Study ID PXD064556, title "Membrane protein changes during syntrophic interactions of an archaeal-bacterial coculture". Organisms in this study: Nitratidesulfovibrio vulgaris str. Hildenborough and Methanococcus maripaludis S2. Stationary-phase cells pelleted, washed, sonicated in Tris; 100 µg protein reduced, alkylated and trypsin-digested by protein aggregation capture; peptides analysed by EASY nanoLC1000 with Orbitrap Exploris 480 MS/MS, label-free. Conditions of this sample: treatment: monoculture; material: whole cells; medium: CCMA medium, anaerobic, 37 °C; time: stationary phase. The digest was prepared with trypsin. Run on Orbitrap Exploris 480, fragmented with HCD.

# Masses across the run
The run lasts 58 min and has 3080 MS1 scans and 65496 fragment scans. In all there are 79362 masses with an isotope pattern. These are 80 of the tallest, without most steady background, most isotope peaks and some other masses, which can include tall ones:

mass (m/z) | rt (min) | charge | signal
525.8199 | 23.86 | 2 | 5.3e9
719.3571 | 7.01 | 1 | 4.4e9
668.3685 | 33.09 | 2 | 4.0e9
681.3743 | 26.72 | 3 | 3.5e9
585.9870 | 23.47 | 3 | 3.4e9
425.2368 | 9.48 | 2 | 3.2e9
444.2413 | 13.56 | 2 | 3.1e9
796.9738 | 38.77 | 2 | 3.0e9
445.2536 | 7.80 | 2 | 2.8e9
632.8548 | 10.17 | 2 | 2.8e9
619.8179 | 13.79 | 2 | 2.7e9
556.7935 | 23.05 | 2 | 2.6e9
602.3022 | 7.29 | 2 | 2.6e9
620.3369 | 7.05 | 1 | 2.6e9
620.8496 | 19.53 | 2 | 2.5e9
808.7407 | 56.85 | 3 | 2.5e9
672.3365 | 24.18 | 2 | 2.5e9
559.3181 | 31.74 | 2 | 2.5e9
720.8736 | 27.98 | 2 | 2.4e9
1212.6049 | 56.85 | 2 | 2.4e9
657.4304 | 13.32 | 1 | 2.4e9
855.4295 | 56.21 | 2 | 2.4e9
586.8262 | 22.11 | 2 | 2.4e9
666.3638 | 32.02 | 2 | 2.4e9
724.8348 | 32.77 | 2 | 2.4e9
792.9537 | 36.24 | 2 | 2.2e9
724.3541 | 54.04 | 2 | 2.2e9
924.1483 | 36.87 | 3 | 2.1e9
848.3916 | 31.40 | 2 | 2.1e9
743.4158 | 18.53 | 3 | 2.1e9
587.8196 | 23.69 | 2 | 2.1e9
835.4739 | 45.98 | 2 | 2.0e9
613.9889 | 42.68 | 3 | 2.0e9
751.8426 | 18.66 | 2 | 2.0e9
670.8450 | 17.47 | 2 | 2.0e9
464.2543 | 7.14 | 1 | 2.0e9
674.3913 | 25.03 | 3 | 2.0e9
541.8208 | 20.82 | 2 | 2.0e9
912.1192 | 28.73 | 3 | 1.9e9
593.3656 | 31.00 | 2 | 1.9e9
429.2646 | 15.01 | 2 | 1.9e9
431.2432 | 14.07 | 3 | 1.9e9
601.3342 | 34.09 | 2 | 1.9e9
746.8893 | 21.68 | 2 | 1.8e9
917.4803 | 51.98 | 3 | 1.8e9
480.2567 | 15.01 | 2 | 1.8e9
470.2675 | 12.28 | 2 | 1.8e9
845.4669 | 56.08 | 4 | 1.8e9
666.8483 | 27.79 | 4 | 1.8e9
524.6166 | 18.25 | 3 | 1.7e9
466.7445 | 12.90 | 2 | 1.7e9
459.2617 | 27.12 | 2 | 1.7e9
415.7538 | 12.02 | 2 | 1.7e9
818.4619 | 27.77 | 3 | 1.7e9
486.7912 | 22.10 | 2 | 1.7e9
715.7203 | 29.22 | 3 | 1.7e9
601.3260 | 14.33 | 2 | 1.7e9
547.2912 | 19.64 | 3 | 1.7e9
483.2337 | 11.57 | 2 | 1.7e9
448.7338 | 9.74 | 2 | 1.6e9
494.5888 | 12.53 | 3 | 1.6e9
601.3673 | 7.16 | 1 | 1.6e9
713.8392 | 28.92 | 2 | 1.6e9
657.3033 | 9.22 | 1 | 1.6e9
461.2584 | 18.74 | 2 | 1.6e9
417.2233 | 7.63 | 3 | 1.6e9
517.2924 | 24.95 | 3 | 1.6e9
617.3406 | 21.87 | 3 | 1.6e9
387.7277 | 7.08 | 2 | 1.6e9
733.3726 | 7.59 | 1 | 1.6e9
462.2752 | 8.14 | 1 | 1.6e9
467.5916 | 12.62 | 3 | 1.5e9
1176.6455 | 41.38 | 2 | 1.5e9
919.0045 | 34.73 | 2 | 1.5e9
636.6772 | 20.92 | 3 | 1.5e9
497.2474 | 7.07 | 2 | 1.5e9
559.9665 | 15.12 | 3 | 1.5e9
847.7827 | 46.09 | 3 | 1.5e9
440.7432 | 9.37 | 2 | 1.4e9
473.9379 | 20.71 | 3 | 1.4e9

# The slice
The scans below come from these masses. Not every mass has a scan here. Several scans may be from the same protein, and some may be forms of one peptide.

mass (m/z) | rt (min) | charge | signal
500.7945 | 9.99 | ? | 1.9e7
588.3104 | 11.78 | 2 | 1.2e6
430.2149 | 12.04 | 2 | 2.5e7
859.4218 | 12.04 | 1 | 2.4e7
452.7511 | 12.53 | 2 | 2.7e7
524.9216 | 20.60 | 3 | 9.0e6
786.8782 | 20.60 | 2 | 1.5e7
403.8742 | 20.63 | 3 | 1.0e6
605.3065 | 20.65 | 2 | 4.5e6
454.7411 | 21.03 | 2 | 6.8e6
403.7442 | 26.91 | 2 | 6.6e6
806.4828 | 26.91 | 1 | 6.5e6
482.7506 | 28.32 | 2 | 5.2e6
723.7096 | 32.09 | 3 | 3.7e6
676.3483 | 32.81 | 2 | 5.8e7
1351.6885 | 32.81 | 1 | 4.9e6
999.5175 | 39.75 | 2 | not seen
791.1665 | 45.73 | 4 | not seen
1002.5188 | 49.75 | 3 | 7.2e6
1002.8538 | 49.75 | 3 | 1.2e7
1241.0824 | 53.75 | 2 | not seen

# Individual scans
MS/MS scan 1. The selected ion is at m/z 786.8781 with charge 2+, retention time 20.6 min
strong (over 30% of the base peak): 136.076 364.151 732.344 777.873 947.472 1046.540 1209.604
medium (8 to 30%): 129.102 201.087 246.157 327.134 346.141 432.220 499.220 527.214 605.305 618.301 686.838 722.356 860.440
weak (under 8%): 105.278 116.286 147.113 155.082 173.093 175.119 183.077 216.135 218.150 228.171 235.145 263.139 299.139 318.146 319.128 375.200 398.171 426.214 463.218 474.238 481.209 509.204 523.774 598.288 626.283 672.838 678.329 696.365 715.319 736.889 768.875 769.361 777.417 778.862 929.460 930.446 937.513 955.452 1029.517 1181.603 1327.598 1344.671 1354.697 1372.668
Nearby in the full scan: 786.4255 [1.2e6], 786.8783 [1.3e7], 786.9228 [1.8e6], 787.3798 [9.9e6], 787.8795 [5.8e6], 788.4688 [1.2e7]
Top hit: EAYYVSKNWGEAR
Chance of being right: 0.99
Protein: Type 2 DNA topoisomerase 6 subunit A (top6A, A0A7J9P304)
Assignments:
y8: 947.472
y9: 1046.540
imm Y: 136.076
b3: 364.151
y6: 732.344
prec-18(2+): 777.873
y10: 1209.604
y11(2+): 686.838
y10(2+): 605.305
y7: 860.440
b2: 201.087
y2: 246.157
b4: 527.214
y5: 618.301
a4: 499.220
y12(2+): 722.356
b3-18: 346.141
y4: 432.220
internal YY: 327.134
y9(2+): 523.774
internal YY-28: 299.139
a2: 173.093
y11: 1372.668
b4-18: 509.204
y8(2+): 474.238
y1: 175.119
y8-17: 930.446
b2-18: 183.077
b5: 626.283
internal YV-28: 235.145
a5: 598.288
internal AYY: 398.171
y8-18: 929.460
y9-17: 1029.517
internal SK: 216.135
y6-17: 715.319
b8: 955.452
y11-17(2+): 678.329
y3: 375.200
b11: 1327.598
internal YV: 263.139

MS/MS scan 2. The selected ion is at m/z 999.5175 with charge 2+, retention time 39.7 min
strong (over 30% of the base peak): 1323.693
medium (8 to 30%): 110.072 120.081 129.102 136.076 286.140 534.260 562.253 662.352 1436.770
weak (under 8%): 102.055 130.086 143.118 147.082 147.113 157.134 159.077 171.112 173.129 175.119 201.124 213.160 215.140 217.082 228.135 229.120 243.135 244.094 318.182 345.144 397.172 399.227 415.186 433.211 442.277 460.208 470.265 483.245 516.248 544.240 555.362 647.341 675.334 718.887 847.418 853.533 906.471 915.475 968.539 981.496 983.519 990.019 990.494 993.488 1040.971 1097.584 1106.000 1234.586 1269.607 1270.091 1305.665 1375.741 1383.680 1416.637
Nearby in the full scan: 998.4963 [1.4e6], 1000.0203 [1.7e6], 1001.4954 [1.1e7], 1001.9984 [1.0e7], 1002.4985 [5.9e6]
Top hit: EDLGFIPEEDGAAVIGPLR
Chance of being right: 0.98
Protein: Type 2 DNA topoisomerase 6 subunit A (top6A, A0A7J9P304)
Assignments:
y13: 1323.693
b5: 562.253
a5: 534.260
imm F: 120.081
y14: 1436.770
internal DLG: 286.140
y13(2+): 662.352
y9: 853.533
y4: 442.277
b6: 675.334
b4: 415.186
b4-18: 397.172
b5-18: 544.240
prec-18(2+): 990.494
y11: 1097.584
y14(2+): 718.887
internal DLGF: 433.211
internal LGF: 318.182
internal DL: 229.120
internal DL-28: 201.124
internal LG: 171.112
y1: 175.119
a6: 647.341
a2: 217.082
y13-18: 1305.665
internal LG-28: 143.118
y10: 968.539
internal VI: 213.160
a1: 102.055
y5: 555.362
internal DGA: 244.094

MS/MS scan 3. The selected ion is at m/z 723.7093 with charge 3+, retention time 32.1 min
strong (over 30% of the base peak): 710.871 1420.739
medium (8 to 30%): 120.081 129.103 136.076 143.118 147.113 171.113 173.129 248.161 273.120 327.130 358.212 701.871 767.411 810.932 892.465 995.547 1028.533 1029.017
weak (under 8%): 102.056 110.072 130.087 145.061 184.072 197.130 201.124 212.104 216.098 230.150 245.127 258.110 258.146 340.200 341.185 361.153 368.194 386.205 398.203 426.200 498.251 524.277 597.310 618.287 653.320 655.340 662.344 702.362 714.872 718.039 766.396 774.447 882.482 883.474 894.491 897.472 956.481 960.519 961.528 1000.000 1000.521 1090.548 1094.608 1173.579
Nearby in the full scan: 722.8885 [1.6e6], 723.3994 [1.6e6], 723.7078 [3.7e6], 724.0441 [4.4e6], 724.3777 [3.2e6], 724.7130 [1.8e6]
Top hit: LGSGAYSIPNDVTKLEFETK
Chance of being right: 0.99
Protein: Type 2 DNA topoisomerase 6 subunit A (top6A, A0A7J9P304)
Assignments:
y12(2+): 710.871
y12: 1420.739
y1-18: 129.103
y15(2+): 892.465
imm Y: 136.076
b2: 171.113
y13(2+): 767.411
y14(2+): 810.932
y8: 995.547
internal SI-28: 173.129
y2: 248.161
internal GSGA: 273.120
a2: 143.118
imm F: 120.081
y1: 147.113
y19(2+): 1028.533
internal PND: 327.130
y12-18(2+): 701.871
a5: 358.212
y6: 766.396
b14(2+): 702.362
prec-17(3+): 718.039
internal SI: 201.124
internal SGA: 216.098
y4: 524.277
a3: 230.150
b3: 258.146
y17(2+): 956.481
b7-18: 618.287
y11(2+): 662.344
y7: 894.491
internal GS: 145.061
internal PN: 212.104
y9: 1094.608
internal PNDV: 426.200
b5-18: 368.194
b5: 386.205
y18(2+): 1000.000
y5: 653.320
imm E: 102.056
y1-17: 130.087
internal PNDVTK: 655.340

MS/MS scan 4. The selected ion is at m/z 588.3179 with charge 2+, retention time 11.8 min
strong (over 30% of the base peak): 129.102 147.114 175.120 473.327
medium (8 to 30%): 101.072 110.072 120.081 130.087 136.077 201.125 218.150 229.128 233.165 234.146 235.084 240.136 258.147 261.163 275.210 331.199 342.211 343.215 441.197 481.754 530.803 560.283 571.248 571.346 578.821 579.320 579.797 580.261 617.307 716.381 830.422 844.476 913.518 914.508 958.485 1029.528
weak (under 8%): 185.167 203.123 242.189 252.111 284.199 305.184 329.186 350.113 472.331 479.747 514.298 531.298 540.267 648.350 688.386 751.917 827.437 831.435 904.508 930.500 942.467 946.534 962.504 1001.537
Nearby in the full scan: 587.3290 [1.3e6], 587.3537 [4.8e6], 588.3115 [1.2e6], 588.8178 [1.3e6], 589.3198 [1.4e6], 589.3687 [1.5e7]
Top hit: DRMLTVNQAK
Chance of being right: 0.99
Protein: Type 2 DNA topoisomerase 6 subunit A (top6A, A0A7J9P304)
Assignments:
y1-18: 129.102
y1: 147.114
y1-17: 130.087
b7: 830.422
b6: 716.381
prec-17(2+): 579.797
y9(2+): 530.803
b9: 1029.528
prec-18(2+): 579.320
b8: 958.485
y2: 218.150
b5: 617.307
y2-17: 201.125
imm Q: 101.072
b8(2+): 479.747
y3-17: 329.186
a6: 688.386
y8: 904.508

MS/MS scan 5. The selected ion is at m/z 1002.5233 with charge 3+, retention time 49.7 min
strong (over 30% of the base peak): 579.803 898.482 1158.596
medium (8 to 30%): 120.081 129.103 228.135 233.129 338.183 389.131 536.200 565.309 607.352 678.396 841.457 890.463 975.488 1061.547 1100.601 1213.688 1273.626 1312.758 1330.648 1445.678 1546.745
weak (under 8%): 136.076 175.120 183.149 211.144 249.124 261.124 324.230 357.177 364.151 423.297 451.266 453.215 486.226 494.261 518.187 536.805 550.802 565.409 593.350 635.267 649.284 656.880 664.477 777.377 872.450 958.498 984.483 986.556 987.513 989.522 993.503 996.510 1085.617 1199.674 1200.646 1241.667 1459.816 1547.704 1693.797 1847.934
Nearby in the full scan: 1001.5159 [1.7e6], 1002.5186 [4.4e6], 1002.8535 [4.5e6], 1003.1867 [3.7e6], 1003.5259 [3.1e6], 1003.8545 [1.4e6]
Top hit: LNEEYKLPILVFTDGDPYGYLNIYR
Chance of being right: 0.99
Protein: Type 2 DNA topoisomerase 6 subunit A (top6A, A0A7J9P304)
Assignments:
y9: 1158.596
y9(2+): 579.803
y7: 898.482
b7: 890.463
b9: 1100.601
b10: 1213.688
b11: 1312.758
internal NEEY: 536.200
y5: 678.396
y11: 1330.648
y12: 1445.678
y4: 565.309
y8: 1061.547
y2: 338.183
imm F: 120.081
y6: 841.457
b2: 228.135
internal TDGD: 389.131
y10: 1273.626
b10(2+): 607.352
internal PY-28: 233.129
y1: 175.120
internal LPI: 324.230
b6: 777.377
b5: 649.284
b11(2+): 656.880
y14: 1693.797
b9(2+): 550.802
b8(2+): 494.261
internal FT: 249.124
b3: 357.177
internal LP: 211.144
imm Y: 136.076
b12: 1459.816
y3: 451.266
b7-18: 872.450
b4: 486.226
b8: 987.513
internal PY: 261.124
internal PILV: 423.297
b16: 1847.934
internal FTD: 364.151
prec-18(3+): 996.510
internal LP-28: 183.149

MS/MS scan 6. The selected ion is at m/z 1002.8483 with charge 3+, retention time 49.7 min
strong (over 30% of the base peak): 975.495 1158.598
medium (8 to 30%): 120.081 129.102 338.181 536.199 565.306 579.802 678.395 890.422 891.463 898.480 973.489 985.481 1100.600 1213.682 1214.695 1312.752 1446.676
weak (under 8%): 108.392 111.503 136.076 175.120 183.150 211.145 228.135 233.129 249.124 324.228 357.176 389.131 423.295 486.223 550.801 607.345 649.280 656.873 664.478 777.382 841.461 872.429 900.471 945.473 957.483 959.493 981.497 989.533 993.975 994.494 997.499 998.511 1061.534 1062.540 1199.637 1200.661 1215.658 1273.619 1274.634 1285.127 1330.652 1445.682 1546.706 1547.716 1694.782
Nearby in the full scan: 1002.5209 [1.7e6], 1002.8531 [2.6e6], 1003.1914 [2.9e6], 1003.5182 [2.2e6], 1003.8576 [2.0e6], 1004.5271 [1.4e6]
Top hit: LNEEYKLPILVFTDGDPYGYLNIYR picked at isotope +1
Chance of being right: 0.99
Protein: Type 2 DNA topoisomerase 6 subunit A (top6A, A0A7J9P304)
Assignments:
y9: 1158.598
y7: 898.480
y9(2+): 579.802
imm F: 120.081
b9: 1100.600
internal NEEY: 536.199
b10 iso1: 1214.695
b10: 1213.682
y4: 565.306
y2: 338.181
y5: 678.395
b11: 1312.752
y12 iso1: 1446.676
y11: 1330.652
y8 iso1: 1062.540
internal TDGD: 389.131
b10(2+): 607.345
y8: 1061.534
imm Y: 136.076
y6: 841.461
y12: 1445.682
b2: 228.135
y1: 175.120
y13 iso1: 1547.716
internal LPI: 324.228
internal FT: 249.124
b6: 777.382
internal PILV: 423.295
y13: 1546.706
b4: 486.223
b11(2+): 656.873
internal LP: 211.145
b9(2+): 550.801
b5: 649.280
y10: 1273.619
b3: 357.176
internal LP-28: 183.150

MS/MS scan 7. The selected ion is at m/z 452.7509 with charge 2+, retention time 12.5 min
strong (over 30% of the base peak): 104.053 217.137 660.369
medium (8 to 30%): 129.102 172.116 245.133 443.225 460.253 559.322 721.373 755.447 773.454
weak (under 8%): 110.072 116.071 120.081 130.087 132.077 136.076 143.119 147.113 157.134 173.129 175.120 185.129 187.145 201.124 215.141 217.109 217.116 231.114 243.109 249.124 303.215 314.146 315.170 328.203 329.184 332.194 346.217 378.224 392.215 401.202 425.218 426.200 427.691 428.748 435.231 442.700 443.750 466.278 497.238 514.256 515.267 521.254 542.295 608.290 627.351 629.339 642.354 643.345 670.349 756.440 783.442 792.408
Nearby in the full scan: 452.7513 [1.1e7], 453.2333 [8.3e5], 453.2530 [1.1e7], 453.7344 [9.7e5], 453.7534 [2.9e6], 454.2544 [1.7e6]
Top hit: MLTVNQAK
Chance of being right: 0.95
Protein: Type 2 DNA topoisomerase 6 subunit A (top6A, A0A7J9P304)
Assignments:
y6: 660.369
a2: 217.137
imm M: 104.053
y4: 460.253
y7: 773.454
y5: 559.322
b2: 245.133
y4-17: 443.225
y1-18: 129.102
y7-18: 755.447
internal NQ: 243.109
y1: 147.113
prec-18(2+): 443.750
internal TVN: 315.170
y6-17: 643.345
y3-17: 329.184
y2-17: 201.124
internal NQA: 314.146
y6-18: 642.354
internal LT: 215.141
y7-18(2+): 378.224
y1-17: 130.087
internal LT-28: 187.145
y5-17: 542.295
Probable second peptide in the scan: LALSESGTK (2+), giving b2 185.129, y4 392.215, y5 521.254, y6 608.290, y7 721.373, y8 792.408

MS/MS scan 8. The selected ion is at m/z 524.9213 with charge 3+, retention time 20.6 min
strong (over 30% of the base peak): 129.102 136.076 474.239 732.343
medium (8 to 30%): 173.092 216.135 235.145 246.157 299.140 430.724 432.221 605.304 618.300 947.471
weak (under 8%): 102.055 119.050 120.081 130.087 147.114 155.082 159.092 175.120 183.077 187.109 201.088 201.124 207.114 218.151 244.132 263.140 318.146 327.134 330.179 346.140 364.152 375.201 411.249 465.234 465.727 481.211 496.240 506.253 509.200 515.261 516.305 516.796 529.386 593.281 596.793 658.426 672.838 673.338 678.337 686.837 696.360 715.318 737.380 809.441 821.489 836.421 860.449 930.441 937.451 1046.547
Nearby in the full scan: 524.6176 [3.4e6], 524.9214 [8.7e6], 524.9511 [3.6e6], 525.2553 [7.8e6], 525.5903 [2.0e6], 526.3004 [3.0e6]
Same neutral mass as scan 1, at another charge and at about the same time. Recurring here: scan 1's y4, y5, y6, y8, y8(2+), y9, y10(2+) and y11(2+).
Top hit: EAYYVSKNWGEAR
Chance of being right: 0.99
Protein: Type 2 DNA topoisomerase 6 subunit A (top6A, A0A7J9P304)
Assignments:
imm Y: 136.076
y6: 732.343
y8(2+): 474.239
y8: 947.471
y4: 432.221
y5: 618.300
y10(2+): 605.304
internal YY-28: 299.140
y2: 246.157
a2: 173.092
internal SK: 216.135
internal YV-28: 235.145
y7(2+): 430.724
y11(2+): 686.837
imm W: 159.092
b2: 201.088
b2-18: 183.077
internal YY: 327.134
y9-17(2+): 515.261
y1: 175.120
y8-17(2+): 465.727
a1: 102.055
y9: 1046.547
b4-18: 509.200
y10-17(2+): 596.793
b3-18: 346.140
y3: 375.201
internal YV: 263.140
y6-17: 715.318
y8-17: 930.441
b8-18: 937.451
internal SKN: 330.179
internal VS: 187.109
y8-18(2+): 465.234
b3: 364.152

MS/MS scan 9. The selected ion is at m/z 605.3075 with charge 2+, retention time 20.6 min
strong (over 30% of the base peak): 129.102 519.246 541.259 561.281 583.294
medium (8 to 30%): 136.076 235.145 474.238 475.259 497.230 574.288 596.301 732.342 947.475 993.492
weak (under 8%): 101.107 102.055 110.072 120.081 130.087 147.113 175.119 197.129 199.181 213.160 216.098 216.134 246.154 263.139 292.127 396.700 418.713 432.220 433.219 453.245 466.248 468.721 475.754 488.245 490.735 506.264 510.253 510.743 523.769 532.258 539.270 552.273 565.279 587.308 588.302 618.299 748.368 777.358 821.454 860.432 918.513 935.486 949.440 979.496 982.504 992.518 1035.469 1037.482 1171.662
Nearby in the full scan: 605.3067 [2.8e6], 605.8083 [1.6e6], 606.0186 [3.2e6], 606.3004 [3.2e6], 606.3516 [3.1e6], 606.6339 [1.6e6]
Relative to scan 1, the neutral mass is about 363.14 Da lighter. The peaks in common include that scan's y2, y4, y5, y6, y7, y8, y8(2+) and y9(2+). Shifted by that mass: that scan's b5 to 263.139 (b2 here).
Top hit: YVSKNWGEAR
Chance of being right: 0.98
Protein: Type 2 DNA topoisomerase 6 subunit A (top6A, A0A7J9P304)
Assignments:
prec-18(2+): 596.301
y8: 947.475
imm Y: 136.076
y6: 732.342
a2: 235.145
y8(2+): 474.238
y1: 175.119
y5: 618.299
imm K: 101.107
y7: 860.432
y9(2+): 523.769
y4: 432.220
b2: 263.139
imm E: 102.055
y2: 246.154

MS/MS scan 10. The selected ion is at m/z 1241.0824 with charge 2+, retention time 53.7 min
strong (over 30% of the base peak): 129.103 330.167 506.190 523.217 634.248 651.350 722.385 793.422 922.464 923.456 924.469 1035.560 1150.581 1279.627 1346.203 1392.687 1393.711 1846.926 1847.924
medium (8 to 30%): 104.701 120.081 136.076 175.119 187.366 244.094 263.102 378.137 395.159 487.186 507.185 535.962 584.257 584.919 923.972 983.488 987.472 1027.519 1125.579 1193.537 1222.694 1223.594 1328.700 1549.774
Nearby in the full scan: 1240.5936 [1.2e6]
Top hit: FDDQQPSN[Deamidated]GVIEDIEAASEFLR
Chance of being right: 0.65
Could also be: FDDQQPSNGVIEDIEAASEFLR picked at isotope +1, probability 0.25
Either deamidation, or the instrument picked a heavier isotope.
Protein: Type 2 DNA topoisomerase 6 subunit A (top6A, A0A7J9P304)
Assignments, taking the likeliest candidate:
y17: 1847.924
b5: 634.248
y12: 1392.687
y10: 1150.581
y11: 1279.627
b4: 506.190
y5: 651.350
y17(2+): 924.469
y7: 793.422
y8: 922.464
y6: 722.385
y9: 1035.560
y1: 175.119
internal DQ: 244.094
imm F: 120.081
b3: 378.137
b2: 263.102

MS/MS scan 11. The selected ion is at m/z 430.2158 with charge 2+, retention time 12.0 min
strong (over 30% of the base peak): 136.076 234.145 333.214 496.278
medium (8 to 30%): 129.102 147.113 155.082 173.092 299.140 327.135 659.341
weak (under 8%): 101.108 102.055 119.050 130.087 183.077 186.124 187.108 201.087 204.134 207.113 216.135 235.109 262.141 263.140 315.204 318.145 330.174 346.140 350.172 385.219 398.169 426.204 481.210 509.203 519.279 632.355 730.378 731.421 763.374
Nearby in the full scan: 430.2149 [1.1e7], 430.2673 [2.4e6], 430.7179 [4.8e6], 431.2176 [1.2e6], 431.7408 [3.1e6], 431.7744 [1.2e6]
Compared with scan 1, the neutral mass is about 713.32 Da lighter. The peaks in common include scan 1's b2. Moved by the same mass: that scan's y7 to 147.113 (y1 here), y8 to 234.145 (y2 here), y9 to 333.214 (y3 here), y10 to 496.278 (y4 here), y11 to 659.341 (y5 here).
Top hit: EAYYVSK
Chance of being right: 0.99
Protein: Type 2 DNA topoisomerase 6 subunit A (top6A, A0A7J9P304)
Assignments:
imm Y: 136.076
y2: 234.145
y4: 496.278
y3: 333.214
y5: 659.341
y1-18: 129.102
y1: 147.113
internal YY-28: 299.140
a2: 173.092
internal YY: 327.135
y2-18: 216.135
b2-18: 183.077
a1: 102.055
y1-17: 130.087
y5(2+): 330.174
b3-18: 346.140
y6: 730.378
b2: 201.087
internal YV: 263.140
b4-18: 509.203
y3-18: 315.204
internal AY-28: 207.113
internal VS: 187.108
internal YVS: 350.172
internal AYY: 398.169
internal YYV: 426.204
imm K: 101.108
internal AY: 235.109

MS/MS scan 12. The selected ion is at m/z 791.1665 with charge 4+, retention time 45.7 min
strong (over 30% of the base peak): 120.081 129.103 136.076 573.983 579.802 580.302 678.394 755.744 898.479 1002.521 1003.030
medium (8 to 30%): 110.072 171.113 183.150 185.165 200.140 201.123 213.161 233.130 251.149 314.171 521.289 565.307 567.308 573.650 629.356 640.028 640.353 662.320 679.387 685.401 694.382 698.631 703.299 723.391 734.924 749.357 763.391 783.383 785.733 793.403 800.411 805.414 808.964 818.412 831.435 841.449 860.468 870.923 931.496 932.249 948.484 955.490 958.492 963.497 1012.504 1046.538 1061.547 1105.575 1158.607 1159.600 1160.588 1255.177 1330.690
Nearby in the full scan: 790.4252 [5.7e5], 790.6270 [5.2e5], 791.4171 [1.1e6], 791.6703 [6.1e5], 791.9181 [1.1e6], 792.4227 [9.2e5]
Relative to scan 5, this peptide measures about 156.09 Da heavier. Recurring here: scan 5's y4, y5, y6, y7, y8, y9 and y9(2+). Moved by the same mass, divided by the ion's charge: scan 5's b10(2+) to 685.401 (b11(2+) here), b11(2+) to 734.924 (b12(2+) here).
Top hit: RLNEEYKLPILVFTDGDPYGYLNIYR
Chance of being right: 0.90
Protein: Type 2 DNA topoisomerase 6 subunit A (top6A, A0A7J9P304)
Assignments:
y7: 898.479
imm F: 120.081
b17(2+) iso1: 1003.030
imm Y: 136.076
y5: 678.394
b17(2+): 1002.521
y9(2+) iso1: 580.302
y9(2+): 579.802
y4: 565.307
b12(2+): 734.924
y9 iso1: 1159.600
y8: 1061.547
y9: 1158.607
y6: 841.449
b11(2+): 685.401

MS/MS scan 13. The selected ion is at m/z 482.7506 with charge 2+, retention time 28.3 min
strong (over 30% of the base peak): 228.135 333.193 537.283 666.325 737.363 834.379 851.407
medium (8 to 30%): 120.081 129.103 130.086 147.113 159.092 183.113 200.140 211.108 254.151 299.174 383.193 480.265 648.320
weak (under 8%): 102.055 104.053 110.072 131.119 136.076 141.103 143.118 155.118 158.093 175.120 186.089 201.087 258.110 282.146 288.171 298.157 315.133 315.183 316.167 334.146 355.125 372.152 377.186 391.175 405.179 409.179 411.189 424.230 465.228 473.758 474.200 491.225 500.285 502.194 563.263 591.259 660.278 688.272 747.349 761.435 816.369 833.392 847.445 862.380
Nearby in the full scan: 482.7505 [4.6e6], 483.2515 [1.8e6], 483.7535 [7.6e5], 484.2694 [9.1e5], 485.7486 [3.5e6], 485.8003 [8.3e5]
Top hit: LNAEGFWK
Chance of being right: 0.99
Protein: Type 2 DNA topoisomerase 6 subunit A (top6A, A0A7J9P304)
Assignments:
y6: 737.363
y7: 851.407
y4: 537.283
y2: 333.193
b2: 228.135
y7-17: 834.379
y5: 666.325
b2-17: 211.108
imm W: 159.092
y1: 147.113
y1-18: 129.103
a2: 200.140
imm F: 120.081
y1-17: 130.086
y3: 480.265
y5-18: 648.320
b3: 299.174
internal AEGF: 405.179
internal AEG: 258.110
y2-18: 315.183
y2-17: 316.167
internal NA-28: 158.093
internal NA: 186.089
imm E: 102.055
internal GFW: 391.175
internal NAEG: 372.152
b3-17: 282.146
y7-18: 833.392
b4-17: 411.189
internal AE: 201.087
internal NAE: 315.133

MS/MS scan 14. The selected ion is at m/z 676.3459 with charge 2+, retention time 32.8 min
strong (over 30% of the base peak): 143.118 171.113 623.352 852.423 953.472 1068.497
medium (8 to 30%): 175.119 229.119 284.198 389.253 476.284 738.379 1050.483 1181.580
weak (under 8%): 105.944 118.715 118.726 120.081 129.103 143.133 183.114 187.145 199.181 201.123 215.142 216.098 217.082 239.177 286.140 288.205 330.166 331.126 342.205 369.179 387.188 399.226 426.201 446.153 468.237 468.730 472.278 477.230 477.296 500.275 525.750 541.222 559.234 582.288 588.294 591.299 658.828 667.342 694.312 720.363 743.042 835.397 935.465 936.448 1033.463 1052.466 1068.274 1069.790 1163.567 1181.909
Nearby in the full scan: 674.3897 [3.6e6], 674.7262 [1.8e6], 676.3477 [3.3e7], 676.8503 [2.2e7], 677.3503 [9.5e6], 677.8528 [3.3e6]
Top hit: GLLDTNDFSTLR
Chance of being right: 0.99
Protein: Type 2 DNA topoisomerase 6 subunit A (top6A, A0A7J9P304)
Assignments:
y9: 1068.497
y8: 953.472
a2: 143.118
y7: 852.423
y5: 623.352
b2: 171.113
y10: 1181.580
y6: 738.379
y4: 476.284
y9-18: 1050.483
y1: 175.119
internal LD: 229.119
b3: 284.198
y3: 389.253
y10-18(2+): 582.288
y9-18(2+): 525.750
internal LD-28: 201.123
b4: 399.226
y10-18: 1163.567
internal LDT: 330.166
internal DT: 217.082
y8-18: 935.465
y8-17: 936.448
y2: 288.205
imm F: 120.081
y7-17: 835.397
b5: 500.275
internal DTN: 331.126
internal DTND: 446.153
prec-18(2+): 667.342
internal LLD: 342.205
y10(2+): 591.299
a5: 472.278
internal TN: 216.098
y8-18(2+): 468.237
y8-17(2+): 468.730
y6-18: 720.363

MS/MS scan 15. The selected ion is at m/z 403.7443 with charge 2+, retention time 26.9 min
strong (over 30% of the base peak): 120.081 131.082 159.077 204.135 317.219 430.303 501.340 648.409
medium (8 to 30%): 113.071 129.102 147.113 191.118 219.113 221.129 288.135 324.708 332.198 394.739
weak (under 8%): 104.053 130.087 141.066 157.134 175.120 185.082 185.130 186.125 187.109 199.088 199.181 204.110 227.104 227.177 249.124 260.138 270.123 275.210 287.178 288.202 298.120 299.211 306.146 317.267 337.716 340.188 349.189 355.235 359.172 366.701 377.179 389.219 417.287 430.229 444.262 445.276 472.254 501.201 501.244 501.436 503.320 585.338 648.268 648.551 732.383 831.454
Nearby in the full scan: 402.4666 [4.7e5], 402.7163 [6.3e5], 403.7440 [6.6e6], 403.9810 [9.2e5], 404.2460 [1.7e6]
Top hit: GTFAILGK
Chance of being right: 0.99
Protein: Type 2 DNA topoisomerase 6 subunit A (top6A, A0A7J9P304)
Assignments:
imm F: 120.081
y6: 648.409
y5: 501.340
y3: 317.219
y4: 430.303
y2: 204.135
a2: 131.082
b2: 159.077
internal FAI: 332.198
y1-18: 129.102
internal FA: 219.113
b3-18: 288.135
prec-18(2+): 394.739
y6(2+): 324.708
internal FA-28: 191.118
y1: 147.113
internal TF-28: 221.129
b2-18: 141.066
b4: 377.179
y2-18: 186.125
y1-17: 130.087
internal AI: 185.130
b4-18: 359.172
b5-18: 472.254
y2-17: 187.109
b3: 306.146
internal IL-28: 199.181
internal TF: 249.124
internal AI-28: 157.134
internal IL: 227.177
b6-18: 585.338
internal AILG: 355.235
y3-18: 299.211
a4: 349.189

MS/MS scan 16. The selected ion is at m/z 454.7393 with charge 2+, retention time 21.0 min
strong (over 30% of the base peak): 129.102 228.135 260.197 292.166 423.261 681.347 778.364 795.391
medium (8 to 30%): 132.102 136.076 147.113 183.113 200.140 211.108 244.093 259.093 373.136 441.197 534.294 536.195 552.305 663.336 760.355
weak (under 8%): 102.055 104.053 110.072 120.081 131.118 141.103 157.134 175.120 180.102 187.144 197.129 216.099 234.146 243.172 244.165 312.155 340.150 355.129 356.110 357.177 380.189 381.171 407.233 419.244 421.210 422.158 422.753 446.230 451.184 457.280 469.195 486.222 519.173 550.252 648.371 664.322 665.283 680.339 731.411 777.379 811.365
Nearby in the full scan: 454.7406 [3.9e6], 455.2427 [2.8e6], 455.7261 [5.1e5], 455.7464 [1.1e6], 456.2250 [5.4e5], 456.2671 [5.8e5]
Relative to scan 5, the neutral mass is about 2097.08 Da lighter. The peaks in common include scan 5's b2, b3, b4 and b6.
Top hit: LNEEYKL
Chance of being right: 0.99
Protein: Type 2 DNA topoisomerase 6 subunit A (top6A, A0A7J9P304)
Assignments:
y6: 795.391
y2: 260.197
internal YK: 292.166
y5: 681.347
y3: 423.261
y6-17: 778.364
b2: 228.135
internal NEE: 373.136
imm Y: 136.076
b2-17: 211.108
internal NE: 244.093
y5-18: 663.336
y4: 552.305
y1: 132.102
internal EE: 259.093
y4-18: 534.294
a2: 200.140
b6-17: 760.355
b3-17: 340.150
b6: 777.379
b4-17: 469.195
b3: 357.177
imm E: 102.055
b4: 486.222
b6-18(2+): 380.189
y5-17: 664.322
internal EEY: 422.158
y2-17: 243.172
prec-17(2+): 446.230
internal NE-28: 216.099
internal EEYK: 550.252
internal EYK: 421.210
internal NEE-18: 355.129

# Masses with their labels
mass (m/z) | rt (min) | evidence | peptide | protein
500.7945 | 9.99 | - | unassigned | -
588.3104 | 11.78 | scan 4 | DRMLTVNQAK | top6A
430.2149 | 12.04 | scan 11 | EAYYVSK | top6A
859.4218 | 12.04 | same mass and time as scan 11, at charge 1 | EAYYVSK | top6A
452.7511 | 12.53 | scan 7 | MLTVNQAK | top6A
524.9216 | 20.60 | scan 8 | EAYYVSKNWGEAR | top6A
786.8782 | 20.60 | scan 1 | EAYYVSKNWGEAR | top6A
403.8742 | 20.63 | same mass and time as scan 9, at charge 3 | YVSKNWGEAR | top6A
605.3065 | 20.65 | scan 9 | YVSKNWGEAR | top6A
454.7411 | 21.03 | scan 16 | LNEEYKL | top6A
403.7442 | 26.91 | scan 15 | GTFAILGK | top6A
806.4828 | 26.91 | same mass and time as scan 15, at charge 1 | GTFAILGK | top6A
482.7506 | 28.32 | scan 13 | LNAEGFWK | top6A
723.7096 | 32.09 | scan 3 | LGSGAYSIPNDVTKLEFETK | top6A
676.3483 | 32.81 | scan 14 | GLLDTNDFSTLR | top6A
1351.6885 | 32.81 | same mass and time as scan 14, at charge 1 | GLLDTNDFSTLR | top6A
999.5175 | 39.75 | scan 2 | EDLGFIPEEDGAAVIGPLR | top6A
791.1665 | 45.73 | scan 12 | RLNEEYKLPILVFTDGDPYGYLNIYR | top6A
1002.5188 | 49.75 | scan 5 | LNEEYKLPILVFTDGDPYGYLNIYR | top6A
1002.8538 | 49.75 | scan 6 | LNEEYKLPILVFTDGDPYGYLNIYR picked at isotope +1 | top6A
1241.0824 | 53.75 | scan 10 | FDDQQPSN[Deamidated]GVIEDIEAASEFLR (uncertain) | top6A

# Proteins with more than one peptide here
- Scans 1, 2, 3, 4, 5, 6, 7, 8, 9, 10, 11, 12, 13, 14, 15 and 16: 14 peptides of Type 2 DNA topoisomerase 6 subunit A (top6A, A0A7J9P304). These scans cover residues 50-57, 60-69, 83-148, 166-185, 201-208 and 231-256 of its 365 residues.